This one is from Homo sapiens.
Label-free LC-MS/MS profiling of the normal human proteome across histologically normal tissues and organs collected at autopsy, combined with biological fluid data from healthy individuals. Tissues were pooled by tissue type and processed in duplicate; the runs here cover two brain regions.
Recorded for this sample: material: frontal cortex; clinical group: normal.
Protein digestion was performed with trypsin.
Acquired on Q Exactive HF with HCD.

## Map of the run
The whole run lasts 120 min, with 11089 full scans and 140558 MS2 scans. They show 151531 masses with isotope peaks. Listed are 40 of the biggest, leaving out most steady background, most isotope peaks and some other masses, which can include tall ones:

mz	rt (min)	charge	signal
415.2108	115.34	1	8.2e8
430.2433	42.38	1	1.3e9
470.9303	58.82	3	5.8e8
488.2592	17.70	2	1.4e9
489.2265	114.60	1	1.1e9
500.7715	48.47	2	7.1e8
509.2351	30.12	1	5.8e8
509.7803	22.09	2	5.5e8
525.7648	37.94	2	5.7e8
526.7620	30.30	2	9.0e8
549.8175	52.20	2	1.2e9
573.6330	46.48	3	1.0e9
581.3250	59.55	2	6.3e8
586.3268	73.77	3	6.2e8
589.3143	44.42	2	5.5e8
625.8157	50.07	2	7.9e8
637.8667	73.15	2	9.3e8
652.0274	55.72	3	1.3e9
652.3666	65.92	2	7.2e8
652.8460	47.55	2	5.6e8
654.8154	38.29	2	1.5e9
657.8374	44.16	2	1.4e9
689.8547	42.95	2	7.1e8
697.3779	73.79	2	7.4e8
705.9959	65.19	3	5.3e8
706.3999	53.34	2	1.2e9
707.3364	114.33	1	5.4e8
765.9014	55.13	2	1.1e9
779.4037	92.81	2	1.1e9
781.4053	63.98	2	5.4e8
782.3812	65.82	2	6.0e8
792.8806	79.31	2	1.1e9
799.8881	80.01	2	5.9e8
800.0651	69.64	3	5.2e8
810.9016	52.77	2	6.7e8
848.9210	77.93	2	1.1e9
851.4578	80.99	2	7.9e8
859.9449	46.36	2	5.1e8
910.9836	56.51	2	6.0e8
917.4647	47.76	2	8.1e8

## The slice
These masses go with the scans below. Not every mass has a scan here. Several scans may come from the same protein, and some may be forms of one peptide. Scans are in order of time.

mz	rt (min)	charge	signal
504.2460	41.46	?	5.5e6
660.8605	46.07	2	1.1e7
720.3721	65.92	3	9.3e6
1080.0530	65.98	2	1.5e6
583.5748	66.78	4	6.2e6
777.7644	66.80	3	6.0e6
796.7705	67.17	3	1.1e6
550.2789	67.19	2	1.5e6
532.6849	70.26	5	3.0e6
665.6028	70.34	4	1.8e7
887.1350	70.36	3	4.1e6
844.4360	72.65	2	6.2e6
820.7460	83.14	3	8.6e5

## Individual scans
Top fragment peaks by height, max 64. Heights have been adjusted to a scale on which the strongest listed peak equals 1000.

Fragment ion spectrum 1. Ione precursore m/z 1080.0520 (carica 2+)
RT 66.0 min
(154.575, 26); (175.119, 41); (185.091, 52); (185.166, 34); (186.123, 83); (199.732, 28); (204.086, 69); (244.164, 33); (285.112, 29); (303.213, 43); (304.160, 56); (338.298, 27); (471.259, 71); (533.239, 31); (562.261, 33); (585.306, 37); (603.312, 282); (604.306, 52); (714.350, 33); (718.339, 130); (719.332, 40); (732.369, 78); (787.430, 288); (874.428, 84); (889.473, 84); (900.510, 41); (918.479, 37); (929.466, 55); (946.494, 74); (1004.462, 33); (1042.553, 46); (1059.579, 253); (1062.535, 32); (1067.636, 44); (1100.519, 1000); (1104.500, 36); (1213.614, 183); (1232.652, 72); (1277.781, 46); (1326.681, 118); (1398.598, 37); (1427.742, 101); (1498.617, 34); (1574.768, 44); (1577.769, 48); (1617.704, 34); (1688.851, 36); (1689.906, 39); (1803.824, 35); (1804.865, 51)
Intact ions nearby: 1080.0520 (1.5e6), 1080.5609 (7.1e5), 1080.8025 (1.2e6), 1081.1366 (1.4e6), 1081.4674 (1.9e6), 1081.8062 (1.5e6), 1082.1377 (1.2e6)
Possible peptides:
- AVGKDNFTLIPEGVN(+0.98)GIEER 99%
Marked peaks:
(154.575, 26) <?>; (175.119, 41) <y1>; (185.091, 52) <?>; (185.166, 34) <?>; (186.123, 83) <internal GK>; (199.732, 28) <?>; (204.086, 69) <?>; (244.164, 33) <?>; (285.112, 29) <?>; (303.213, 43) <?>; (304.160, 56) <y2>; (338.298, 27) <?>; (471.259, 71) <b5>; (533.239, 31) <?>; (562.261, 33) <?>; (585.306, 37) <b6>; (603.312, 282) <y5>; (604.306, 52) <?>; (714.350, 33) <b7-H2O>; (718.339, 130) <y6>; (719.332, 40) <?>; (732.369, 78) <b7>; (787.430, 288) <?>; (874.428, 84) <y8>; (889.473, 84) <?>; (900.510, 41) <?>; (918.479, 37) <?>; (929.466, 55) <b9-NH3>; (946.494, 74) <b9>; (1004.462, 33) <?>; (1042.553, 46) <b10-NH3>; (1059.579, 253) <b10>; (1062.535, 32) <?>; (1067.636, 44) <?>; (1100.519, 1000) <y10>; (1104.500, 36) <?>; (1213.614, 183) <y11>; (1232.652, 72) <?>; (1277.781, 46) <?>; (1326.681, 118) <y12>; (1398.598, 37) <?>; (1427.742, 101) <y13>; (1498.617, 34) <?>; (1574.768, 44) <?>; (1577.769, 48) <?>; (1617.704, 34) <?>; (1688.851, 36) <y15>; (1689.906, 39) <?>; (1803.824, 35) <?>; (1804.865, 51) <?>

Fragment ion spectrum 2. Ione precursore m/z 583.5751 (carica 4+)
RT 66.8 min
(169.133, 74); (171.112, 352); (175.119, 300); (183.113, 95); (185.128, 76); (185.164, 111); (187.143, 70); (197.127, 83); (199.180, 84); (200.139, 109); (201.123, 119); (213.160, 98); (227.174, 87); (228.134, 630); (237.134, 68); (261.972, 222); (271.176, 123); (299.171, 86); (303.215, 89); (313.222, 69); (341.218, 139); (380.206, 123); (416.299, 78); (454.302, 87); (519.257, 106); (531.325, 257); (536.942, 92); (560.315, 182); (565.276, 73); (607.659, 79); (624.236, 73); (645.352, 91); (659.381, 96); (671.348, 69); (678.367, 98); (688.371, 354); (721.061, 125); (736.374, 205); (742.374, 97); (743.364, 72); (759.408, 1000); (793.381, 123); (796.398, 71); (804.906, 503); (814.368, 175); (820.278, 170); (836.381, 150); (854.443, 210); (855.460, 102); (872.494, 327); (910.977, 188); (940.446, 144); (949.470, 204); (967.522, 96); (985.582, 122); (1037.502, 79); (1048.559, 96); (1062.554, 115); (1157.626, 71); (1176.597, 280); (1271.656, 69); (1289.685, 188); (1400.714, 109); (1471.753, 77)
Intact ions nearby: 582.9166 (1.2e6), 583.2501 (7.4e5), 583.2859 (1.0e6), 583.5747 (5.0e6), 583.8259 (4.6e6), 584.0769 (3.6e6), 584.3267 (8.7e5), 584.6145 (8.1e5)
Possible peptides:
- GLGAVILVHAENGDLIAQEQKR 99%
Marked peaks:
(169.133, 74) <?>; (171.112, 352) <b2>; (175.119, 300) <y1>; (183.113, 95) <?>; (185.128, 76) <internal IA>; (185.164, 111) <internal VI-CO>; (187.143, 70) <?>; (197.127, 83) <?>; (199.180, 84) <internal IL-CO>; (200.139, 109) <a3>; (201.123, 119) <?>; (213.160, 98) <internal VI>; (227.174, 87) <internal IL>; (228.134, 630) <b3>; (237.134, 68) <internal VH>; (261.972, 222) <?>; (271.176, 123) <a4>; (299.171, 86) <b4>; (303.215, 89) <y2>; (313.222, 69) <?>; (341.218, 139) <internal LGAV>; (380.206, 123) <y6++>; (416.299, 78) <?>; (454.302, 87) <?>; (519.257, 106) <?>; (531.325, 257) <?>; (536.942, 92) <y14+++>; (560.315, 182) <y4>; (565.276, 73) <?>; (607.659, 79) <y16+++>; (624.236, 73) <?>; (645.352, 91) <y17+++>; (659.381, 96) <?>; (671.348, 69) <y5-NH3>; (678.367, 98) <y18+++>; (688.371, 354) <y5>; (721.061, 125) <y20+++>; (736.374, 205) <y13++>; (742.374, 97) <y6-NH3>; (743.364, 72) <?>; (759.408, 1000) <y6>; (793.381, 123) <?>; (796.398, 71) <y14-NH3++>; (804.906, 503) <y14++>; (814.368, 175) <?>; (820.278, 170) <?>; (836.381, 150) <?>; (854.443, 210) <y15++>; (855.460, 102) <y7-NH3>; (872.494, 327) <y7>; (910.977, 188) <y16++>; (940.446, 144) <?>; (949.470, 204) <?>; (967.522, 96) <y17++>; (985.582, 122) <y8>; (1037.502, 79) <?>; (1048.559, 96) <?>; (1062.554, 115) <?>; (1157.626, 71) <y10>; (1176.597, 280) <?>; (1271.656, 69) <y11>; (1289.685, 188) <?>; (1400.714, 109) <y12>; (1471.753, 77) <y13>

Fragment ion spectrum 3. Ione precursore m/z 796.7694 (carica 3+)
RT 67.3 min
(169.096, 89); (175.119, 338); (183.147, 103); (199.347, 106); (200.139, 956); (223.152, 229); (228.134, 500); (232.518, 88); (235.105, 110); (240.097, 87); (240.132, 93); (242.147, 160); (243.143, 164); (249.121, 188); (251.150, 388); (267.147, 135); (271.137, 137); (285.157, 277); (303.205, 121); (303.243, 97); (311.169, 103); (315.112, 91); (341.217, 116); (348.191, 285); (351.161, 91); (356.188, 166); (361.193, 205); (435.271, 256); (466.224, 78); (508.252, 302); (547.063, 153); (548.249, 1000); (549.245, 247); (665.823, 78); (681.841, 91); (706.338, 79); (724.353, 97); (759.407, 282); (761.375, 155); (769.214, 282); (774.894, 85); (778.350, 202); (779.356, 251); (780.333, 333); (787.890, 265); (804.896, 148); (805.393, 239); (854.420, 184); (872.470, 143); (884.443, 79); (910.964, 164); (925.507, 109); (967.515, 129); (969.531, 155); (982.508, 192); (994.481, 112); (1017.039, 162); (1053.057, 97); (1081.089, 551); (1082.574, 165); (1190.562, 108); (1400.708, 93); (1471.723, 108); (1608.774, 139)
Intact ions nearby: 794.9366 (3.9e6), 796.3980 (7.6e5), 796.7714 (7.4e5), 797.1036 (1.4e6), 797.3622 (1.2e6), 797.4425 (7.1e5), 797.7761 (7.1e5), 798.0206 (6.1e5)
Possible peptides:
- (+57.02)-GLGAVILVHAENGDLIAQEQKR 25%
Marked peaks:
(169.096, 89) <?>; (175.119, 338) <y1>; (183.147, 103) <?>; (199.347, 106) <?>; (200.139, 956) <a2>; (223.152, 229) <?>; (228.134, 500) <b2>; (232.518, 88) <?>; (235.105, 110) <?>; (240.097, 87) <?>; (240.132, 93) <?>; (242.147, 160) <internal LGA>; (243.143, 164) <?>; (249.121, 188) <?>; (251.150, 388) <?>; (267.147, 135) <b3-H2O>; (271.137, 137) <?>; (285.157, 277) <b3>; (303.205, 121) <?>; (303.243, 97) <?>; (311.169, 103) <?>; (315.112, 91) <?>; (341.217, 116) <internal LGAV>; (348.191, 285) <?>; (351.161, 91) <?>; (356.188, 166) <b4>; (361.193, 205) <?>; (435.271, 256) <?>; (466.224, 78) <?>; (508.252, 302) <?>; (547.063, 153) <?>; (548.249, 1000) <?>; (549.245, 247) <?>; (665.823, 78) <?>; (681.841, 91) <?>; (706.338, 79) <?>; (724.353, 97) <?>; (759.407, 282) <y6>; (761.375, 155) <?>; (769.214, 282) <?>; (774.894, 85) <?>; (778.350, 202) <?>; (779.356, 251) <?>; (780.333, 333) <?>; (787.890, 265) <?>; (804.896, 148) <y14++>; (805.393, 239) <y14++ iso1>; (854.420, 184) <?>; (872.470, 143) <?>; (884.443, 79) <?>; (910.964, 164) <?>; (925.507, 109) <?>; (967.515, 129) <y17++>; (969.531, 155) <?>; (982.508, 192) <?>; (994.481, 112) <?>; (1017.039, 162) <?>; (1053.057, 97) <?>; (1081.089, 551) <y20++>; (1082.574, 165) <y9-H2O>; (1190.562, 108) <?>; (1400.708, 93) <y12>; (1471.723, 108) <y13>; (1608.774, 139) <?>

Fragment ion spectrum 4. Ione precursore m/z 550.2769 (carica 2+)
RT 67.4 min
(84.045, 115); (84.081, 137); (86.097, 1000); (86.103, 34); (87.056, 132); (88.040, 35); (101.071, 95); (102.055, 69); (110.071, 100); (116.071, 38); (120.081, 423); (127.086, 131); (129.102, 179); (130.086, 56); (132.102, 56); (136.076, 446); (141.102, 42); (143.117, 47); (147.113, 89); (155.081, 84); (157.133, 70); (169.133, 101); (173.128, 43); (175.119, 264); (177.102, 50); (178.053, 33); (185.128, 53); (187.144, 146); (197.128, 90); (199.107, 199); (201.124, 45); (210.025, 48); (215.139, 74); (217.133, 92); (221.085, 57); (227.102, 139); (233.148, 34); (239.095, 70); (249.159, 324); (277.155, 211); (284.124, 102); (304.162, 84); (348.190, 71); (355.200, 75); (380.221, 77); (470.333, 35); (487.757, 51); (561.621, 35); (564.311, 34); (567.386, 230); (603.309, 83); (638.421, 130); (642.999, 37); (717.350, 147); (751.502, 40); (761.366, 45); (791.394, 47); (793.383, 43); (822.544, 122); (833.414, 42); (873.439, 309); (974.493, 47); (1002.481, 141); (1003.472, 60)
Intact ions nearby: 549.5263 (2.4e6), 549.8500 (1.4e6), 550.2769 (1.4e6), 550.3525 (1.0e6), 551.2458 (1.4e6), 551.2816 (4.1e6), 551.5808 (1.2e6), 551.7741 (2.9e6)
Relative to scan 1, the neutral mass is about 1059.55 Da lighter. Shared peaks include scan 1's y1, y2 and y5.
Possible peptides:
- PEGVNGIEER 90%
Marked peaks:
(84.045, 115) <Imm-E-H2O>; (84.081, 137) <?>; (86.097, 1000) <Imm-L/I>; (86.103, 34) <?>; (87.056, 132) <Imm-N>; (88.040, 35) <?>; (101.071, 95) <?>; (102.055, 69) <Imm-E>; (110.071, 100) <?>; (116.071, 38) <?>; (120.081, 423) <?>; (127.086, 131) <?>; (129.102, 179) <?>; (130.086, 56) <?>; (132.102, 56) <?>; (136.076, 446) <?>; (141.102, 42) <?>; (143.117, 47) <?>; (147.113, 89) <?>; (155.081, 84) <?>; (157.133, 70) <?>; (169.133, 101) <?>; (173.128, 43) <?>; (175.119, 264) <y1>; (177.102, 50) <?>; (178.053, 33) <?>; (185.128, 53) <?>; (187.144, 146) <?>; (197.128, 90) <?>; (199.107, 199) <a2>; (201.124, 45) <?>; (210.025, 48) <?>; (215.139, 74) <?>; (217.133, 92) <?>; (221.085, 57) <?>; (227.102, 139) <b2>; (233.148, 34) <?>; (239.095, 70) <?>; (249.159, 324) <?>; (277.155, 211) <?>; (284.124, 102) <b3>; (304.162, 84) <y2>; (348.190, 71) <?>; (355.200, 75) <?>; (380.221, 77) <?>; (470.333, 35) <?>; (487.757, 51) <?>; (561.621, 35) <?>; (564.311, 34) <?>; (567.386, 230) <?>; (603.309, 83) <y5>; (638.421, 130) <?>; (642.999, 37) <?>; (717.350, 147) <y6>; (751.502, 40) <?>; (761.366, 45) <?>; (791.394, 47) <?>; (793.383, 43) <?>; (822.544, 122) <?>; (833.414, 42) <?>; (873.439, 309) <y8>; (974.493, 47) <?>; (1002.481, 141) <y9>; (1003.472, 60) <?>

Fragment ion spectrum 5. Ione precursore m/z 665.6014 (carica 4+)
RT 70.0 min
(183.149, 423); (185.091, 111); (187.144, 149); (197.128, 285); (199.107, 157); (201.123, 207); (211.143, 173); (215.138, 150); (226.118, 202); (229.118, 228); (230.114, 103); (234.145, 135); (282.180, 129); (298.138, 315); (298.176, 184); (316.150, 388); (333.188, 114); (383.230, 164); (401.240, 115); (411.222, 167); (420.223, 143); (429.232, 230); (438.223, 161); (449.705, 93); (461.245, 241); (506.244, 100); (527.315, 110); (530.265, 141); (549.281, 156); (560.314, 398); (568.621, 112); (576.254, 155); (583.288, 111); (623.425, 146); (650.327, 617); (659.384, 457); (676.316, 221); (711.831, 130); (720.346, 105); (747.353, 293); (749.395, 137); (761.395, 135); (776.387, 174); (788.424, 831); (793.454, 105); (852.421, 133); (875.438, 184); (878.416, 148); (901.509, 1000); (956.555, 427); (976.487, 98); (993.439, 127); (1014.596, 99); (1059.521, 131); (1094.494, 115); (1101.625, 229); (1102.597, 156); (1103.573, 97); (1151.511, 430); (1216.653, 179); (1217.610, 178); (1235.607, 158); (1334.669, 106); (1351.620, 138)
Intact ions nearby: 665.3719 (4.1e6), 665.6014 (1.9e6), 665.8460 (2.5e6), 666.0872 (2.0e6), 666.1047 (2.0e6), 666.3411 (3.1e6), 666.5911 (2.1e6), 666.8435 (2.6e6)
Possible peptides:
- KKGPLVFGEPIAASLGTDGTHYWSK 99%
Marked peaks:
(183.149, 423) <?>; (185.091, 111) <?>; (187.144, 149) <?>; (197.128, 285) <?>; (199.107, 157) <?>; (201.123, 207) <?>; (211.143, 173) <?>; (215.138, 150) <?>; (226.118, 202) <?>; (229.118, 228) <?>; (230.114, 103) <internal AAS>; (234.145, 135) <y2>; (282.180, 129) <internal PIA>; (298.138, 315) <?>; (298.176, 184) <?>; (316.150, 388) <?>; (333.188, 114) <?>; (383.230, 164) <?>; (401.240, 115) <?>; (411.222, 167) <internal EPIA>; (420.223, 143) <y3>; (429.232, 230) <?>; (438.223, 161) <?>; (449.705, 93) <?>; (461.245, 241) <?>; (506.244, 100) <?>; (527.315, 110) <b10++>; (530.265, 141) <?>; (549.281, 156) <?>; (560.314, 398) <?>; (568.621, 112) <y16+++>; (576.254, 155) <y10++>; (583.288, 111) <y4>; (623.425, 146) <b6>; (650.327, 617) <?>; (659.384, 457) <?>; (676.316, 221) <y12++>; (711.831, 130) <y13++>; (720.346, 105) <y5>; (747.353, 293) <y14++>; (749.395, 137) <?>; (761.395, 135) <?>; (776.387, 174) <?>; (788.424, 831) <?>; (793.454, 105) <?>; (852.421, 133) <y16++>; (875.438, 184) <?>; (878.416, 148) <y7>; (901.509, 1000) <?>; (956.555, 427) <b9>; (976.487, 98) <?>; (993.439, 127) <y8>; (1014.596, 99) <?>; (1059.521, 131) <y20-H2O++>; (1094.494, 115) <y9>; (1101.625, 229) <?>; (1102.597, 156) <?>; (1103.573, 97) <?>; (1151.511, 430) <y10>; (1216.653, 179) <?>; (1217.610, 178) <?>; (1235.607, 158) <?>; (1334.669, 106) <?>; (1351.620, 138) <y12>
Apparently also in the isolation window: IDSILEVVQTGR (2+, m/z 665.37): b2 229.118, b3 316.150, y3 333.188, b4 429.232, y4 461.245, y5 560.314, y6 659.384, y7 788.424, y8 901.509, y9 1014.596, y10 1101.625, y11 1216.653

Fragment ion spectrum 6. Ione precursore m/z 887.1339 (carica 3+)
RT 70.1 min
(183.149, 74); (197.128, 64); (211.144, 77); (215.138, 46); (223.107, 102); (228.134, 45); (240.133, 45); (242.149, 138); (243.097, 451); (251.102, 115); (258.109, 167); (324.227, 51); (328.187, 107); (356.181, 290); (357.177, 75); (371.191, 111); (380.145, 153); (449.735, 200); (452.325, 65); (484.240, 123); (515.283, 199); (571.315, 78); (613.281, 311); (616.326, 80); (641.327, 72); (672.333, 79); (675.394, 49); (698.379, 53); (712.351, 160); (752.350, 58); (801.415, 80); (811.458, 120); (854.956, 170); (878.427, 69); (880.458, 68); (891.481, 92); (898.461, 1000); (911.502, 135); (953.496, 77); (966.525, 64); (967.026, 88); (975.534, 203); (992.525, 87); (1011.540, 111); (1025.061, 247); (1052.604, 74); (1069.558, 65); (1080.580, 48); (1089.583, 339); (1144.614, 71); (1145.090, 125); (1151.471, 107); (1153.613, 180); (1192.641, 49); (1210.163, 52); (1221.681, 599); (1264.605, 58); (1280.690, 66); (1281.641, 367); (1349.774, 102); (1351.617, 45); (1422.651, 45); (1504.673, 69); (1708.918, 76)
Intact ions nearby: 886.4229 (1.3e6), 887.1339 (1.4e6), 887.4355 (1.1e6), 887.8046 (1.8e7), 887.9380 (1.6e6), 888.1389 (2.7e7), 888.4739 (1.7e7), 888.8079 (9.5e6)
Possible peptides:
- KKGPLVFGEPIAASLGTDGTHYWSK 60%
Marked peaks:
(183.149, 74) <?>; (197.128, 64) <?>; (211.144, 77) <?>; (215.138, 46) <?>; (223.107, 102) <?>; (228.134, 45) <?>; (240.133, 45) <?>; (242.149, 138) <?>; (243.097, 451) <?>; (251.102, 115) <?>; (258.109, 167) <?>; (324.227, 51) <?>; (328.187, 107) <?>; (356.181, 290) <?>; (357.177, 75) <?>; (371.191, 111) <?>; (380.145, 153) <?>; (449.735, 200) <?>; (452.325, 65) <?>; (484.240, 123) <?>; (515.283, 199) <?>; (571.315, 78) <?>; (613.281, 311) <?>; (616.326, 80) <?>; (641.327, 72) <?>; (672.333, 79) <?>; (675.394, 49) <?>; (698.379, 53) <?>; (712.351, 160) <?>; (752.350, 58) <?>; (801.415, 80) <?>; (811.458, 120) <?>; (854.956, 170) <?>; (878.427, 69) <y7>; (880.458, 68) <?>; (891.481, 92) <b18++>; (898.461, 1000) <?>; (911.502, 135) <b19-NH3++>; (953.496, 77) <?>; (966.525, 64) <?>; (967.026, 88) <?>; (975.534, 203) <?>; (992.525, 87) <?>; (1011.540, 111) <?>; (1025.061, 247) <?>; (1052.604, 74) <?>; (1069.558, 65) <?>; (1080.580, 48) <?>; (1089.583, 339) <?>; (1144.614, 71) <?>; (1145.090, 125) <?>; (1151.471, 107) <?>; (1153.613, 180) <?>; (1192.641, 49) <?>; (1210.163, 52) <?>; (1221.681, 599) <?>; (1264.605, 58) <y11>; (1280.690, 66) <?>; (1281.641, 367) <?>; (1349.774, 102) <?>; (1351.617, 45) <y12>; (1422.651, 45) <y13>; (1504.673, 69) <?>; (1708.918, 76) <?>

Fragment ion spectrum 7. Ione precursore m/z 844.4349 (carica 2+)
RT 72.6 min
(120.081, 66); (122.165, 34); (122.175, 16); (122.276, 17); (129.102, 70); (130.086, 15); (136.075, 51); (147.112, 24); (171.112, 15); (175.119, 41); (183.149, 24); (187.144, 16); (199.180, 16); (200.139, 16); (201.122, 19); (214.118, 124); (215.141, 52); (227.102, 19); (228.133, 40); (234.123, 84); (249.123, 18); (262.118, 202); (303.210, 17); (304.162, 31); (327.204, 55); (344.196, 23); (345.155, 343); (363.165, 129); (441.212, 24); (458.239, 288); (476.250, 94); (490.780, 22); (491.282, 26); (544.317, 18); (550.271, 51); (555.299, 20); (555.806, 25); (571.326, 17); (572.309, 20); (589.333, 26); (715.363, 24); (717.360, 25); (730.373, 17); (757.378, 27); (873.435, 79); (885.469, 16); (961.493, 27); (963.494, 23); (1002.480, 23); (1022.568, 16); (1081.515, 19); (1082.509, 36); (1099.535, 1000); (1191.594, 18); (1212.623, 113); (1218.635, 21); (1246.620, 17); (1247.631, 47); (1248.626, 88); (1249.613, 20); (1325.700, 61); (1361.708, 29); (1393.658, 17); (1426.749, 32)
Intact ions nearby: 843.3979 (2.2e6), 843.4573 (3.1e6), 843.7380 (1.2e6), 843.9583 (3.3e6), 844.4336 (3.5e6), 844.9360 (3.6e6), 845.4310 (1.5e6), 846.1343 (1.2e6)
Compared with scan 4, the neutral mass is about 588.32 Da heavier. Shared peaks include that scan's y1, y2, y8 and y9.
Possible peptides:
- NFTLIPEGVNGIEER 99%
Marked peaks:
(120.081, 66) <Imm-F>; (122.165, 34) <?>; (122.175, 16) <?>; (122.276, 17) <?>; (129.102, 70) <?>; (130.086, 15) <?>; (136.075, 51) <?>; (147.112, 24) <?>; (171.112, 15) <internal GI>; (175.119, 41) <y1>; (183.149, 24) <?>; (187.144, 16) <?>; (199.180, 16) <?>; (200.139, 16) <?>; (201.122, 19) <?>; (214.118, 124) <internal VN>; (215.141, 52) <?>; (227.102, 19) <internal PE>; (228.133, 40) <?>; (234.123, 84) <a2>; (249.123, 18) <internal FT>; (262.118, 202) <b2>; (303.210, 17) <?>; (304.162, 31) <y2>; (327.204, 55) <?>; (344.196, 23) <?>; (345.155, 343) <b3-H2O>; (363.165, 129) <b3>; (441.212, 24) <?>; (458.239, 288) <b4-H2O>; (476.250, 94) <b4>; (490.780, 22) <?>; (491.282, 26) <?>; (544.317, 18) <?>; (550.271, 51) <y10++>; (555.299, 20) <?>; (555.806, 25) <?>; (571.326, 17) <b5-H2O>; (572.309, 20) <b5-NH3>; (589.333, 26) <b5>; (715.363, 24) <?>; (717.360, 25) <?>; (730.373, 17) <?>; (757.378, 27) <?>; (873.435, 79) <y8>; (885.469, 16) <?>; (961.493, 27) <?>; (963.494, 23) <?>; (1002.480, 23) <y9>; (1022.568, 16) <?>; (1081.515, 19) <y10-H2O>; (1082.509, 36) <y10-NH3>; (1099.535, 1000) <y10>; (1191.594, 18) <?>; (1212.623, 113) <y11>; (1218.635, 21) <?>; (1246.620, 17) <?>; (1247.631, 47) <?>; (1248.626, 88) <?>; (1249.613, 20) <?>; (1325.700, 61) <y12>; (1361.708, 29) <?>; (1393.658, 17) <?>; (1426.749, 32) <y13>

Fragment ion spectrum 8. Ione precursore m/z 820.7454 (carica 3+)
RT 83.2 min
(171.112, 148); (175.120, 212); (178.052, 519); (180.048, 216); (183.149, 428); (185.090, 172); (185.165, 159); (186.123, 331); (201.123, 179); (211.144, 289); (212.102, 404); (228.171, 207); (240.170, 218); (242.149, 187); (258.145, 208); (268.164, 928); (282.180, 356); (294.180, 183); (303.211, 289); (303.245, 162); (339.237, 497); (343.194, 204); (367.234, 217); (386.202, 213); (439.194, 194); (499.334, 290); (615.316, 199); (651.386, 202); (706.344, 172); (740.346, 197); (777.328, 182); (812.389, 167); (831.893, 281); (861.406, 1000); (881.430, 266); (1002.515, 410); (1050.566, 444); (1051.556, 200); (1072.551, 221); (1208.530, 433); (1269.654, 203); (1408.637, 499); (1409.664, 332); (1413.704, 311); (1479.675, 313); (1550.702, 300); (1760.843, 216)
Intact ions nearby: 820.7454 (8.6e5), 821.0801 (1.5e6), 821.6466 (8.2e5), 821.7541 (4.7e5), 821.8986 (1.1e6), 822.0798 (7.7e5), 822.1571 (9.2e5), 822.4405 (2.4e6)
Possible peptides:
- GPLVFGEPIAASLGTDGTH(+57.02)YWSK 30%
Marked peaks:
(171.112, 148) <?>; (175.120, 212) <?>; (178.052, 519) <?>; (180.048, 216) <?>; (183.149, 428) <?>; (185.090, 172) <?>; (185.165, 159) <?>; (186.123, 331) <?>; (201.123, 179) <?>; (211.144, 289) <?>; (212.102, 404) <?>; (228.171, 207) <?>; (240.170, 218) <a3>; (242.149, 187) <?>; (258.145, 208) <internal SLG>; (268.164, 928) <b3>; (282.180, 356) <internal PIA>; (294.180, 183) <?>; (303.211, 289) <?>; (303.245, 162) <?>; (339.237, 497) <a4>; (343.194, 204) <internal IAAS>; (367.234, 217) <b4>; (386.202, 213) <?>; (439.194, 194) <?>; (499.334, 290) <?>; (615.316, 199) <?>; (651.386, 202) <?>; (706.344, 172) <?>; (740.346, 197) <y13++>; (777.328, 182) <?>; (812.389, 167) <?>; (831.893, 281) <?>; (861.406, 1000) <?>; (881.430, 266) <?>; (1002.515, 410) <?>; (1050.566, 444) <?>; (1051.556, 200) <?>; (1072.551, 221) <?>; (1208.530, 433) <y10>; (1269.654, 203) <?>; (1408.637, 499) <y12>; (1409.664, 332) <?>; (1413.704, 311) <?>; (1479.675, 313) <y13>; (1550.702, 300) <y14>; (1760.843, 216) <y16>

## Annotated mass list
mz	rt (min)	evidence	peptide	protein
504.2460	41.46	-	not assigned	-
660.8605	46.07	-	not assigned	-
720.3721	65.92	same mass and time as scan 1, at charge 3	AVGKDNFTLIPEGVN(+0.98)GIEER	CRMP1
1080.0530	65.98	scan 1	AVGKDNFTLIPEGVN(+0.98)GIEER	CRMP1
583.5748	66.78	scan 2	GLGAVILVHAENGDLIAQEQKR	CRMP1
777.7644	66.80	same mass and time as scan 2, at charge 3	GLGAVILVHAENGDLIAQEQKR	CRMP1
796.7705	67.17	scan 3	(+57.02)-GLGAVILVHAENGDLIAQEQKR (only a guess)	CRMP1, if the peptide is right
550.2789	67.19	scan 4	PEGVNGIEER	CRMP1
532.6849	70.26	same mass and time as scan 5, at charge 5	KKGPLVFGEPIAASLGTDGTHYWSK	CRMP1
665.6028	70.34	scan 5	KKGPLVFGEPIAASLGTDGTHYWSK	CRMP1
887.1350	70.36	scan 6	KKGPLVFGEPIAASLGTDGTHYWSK (uncertain)	CRMP1, if the peptide is right
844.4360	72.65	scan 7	NFTLIPEGVNGIEER	CRMP1
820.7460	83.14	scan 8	GPLVFGEPIAASLGTDGTH(+57.02)YWSK (only a guess)	CRMP1, if the peptide is right

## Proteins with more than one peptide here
- Scans 1, 2, 4, 5 and 7: 5 peptides of Dihydropyrimidinase-related protein 1 (CRMP1, Q14194). These scans cover residues 190-211, 269-293 and 342-361 of its 572 residues. Scans 3, 6 and 8 may belong here too.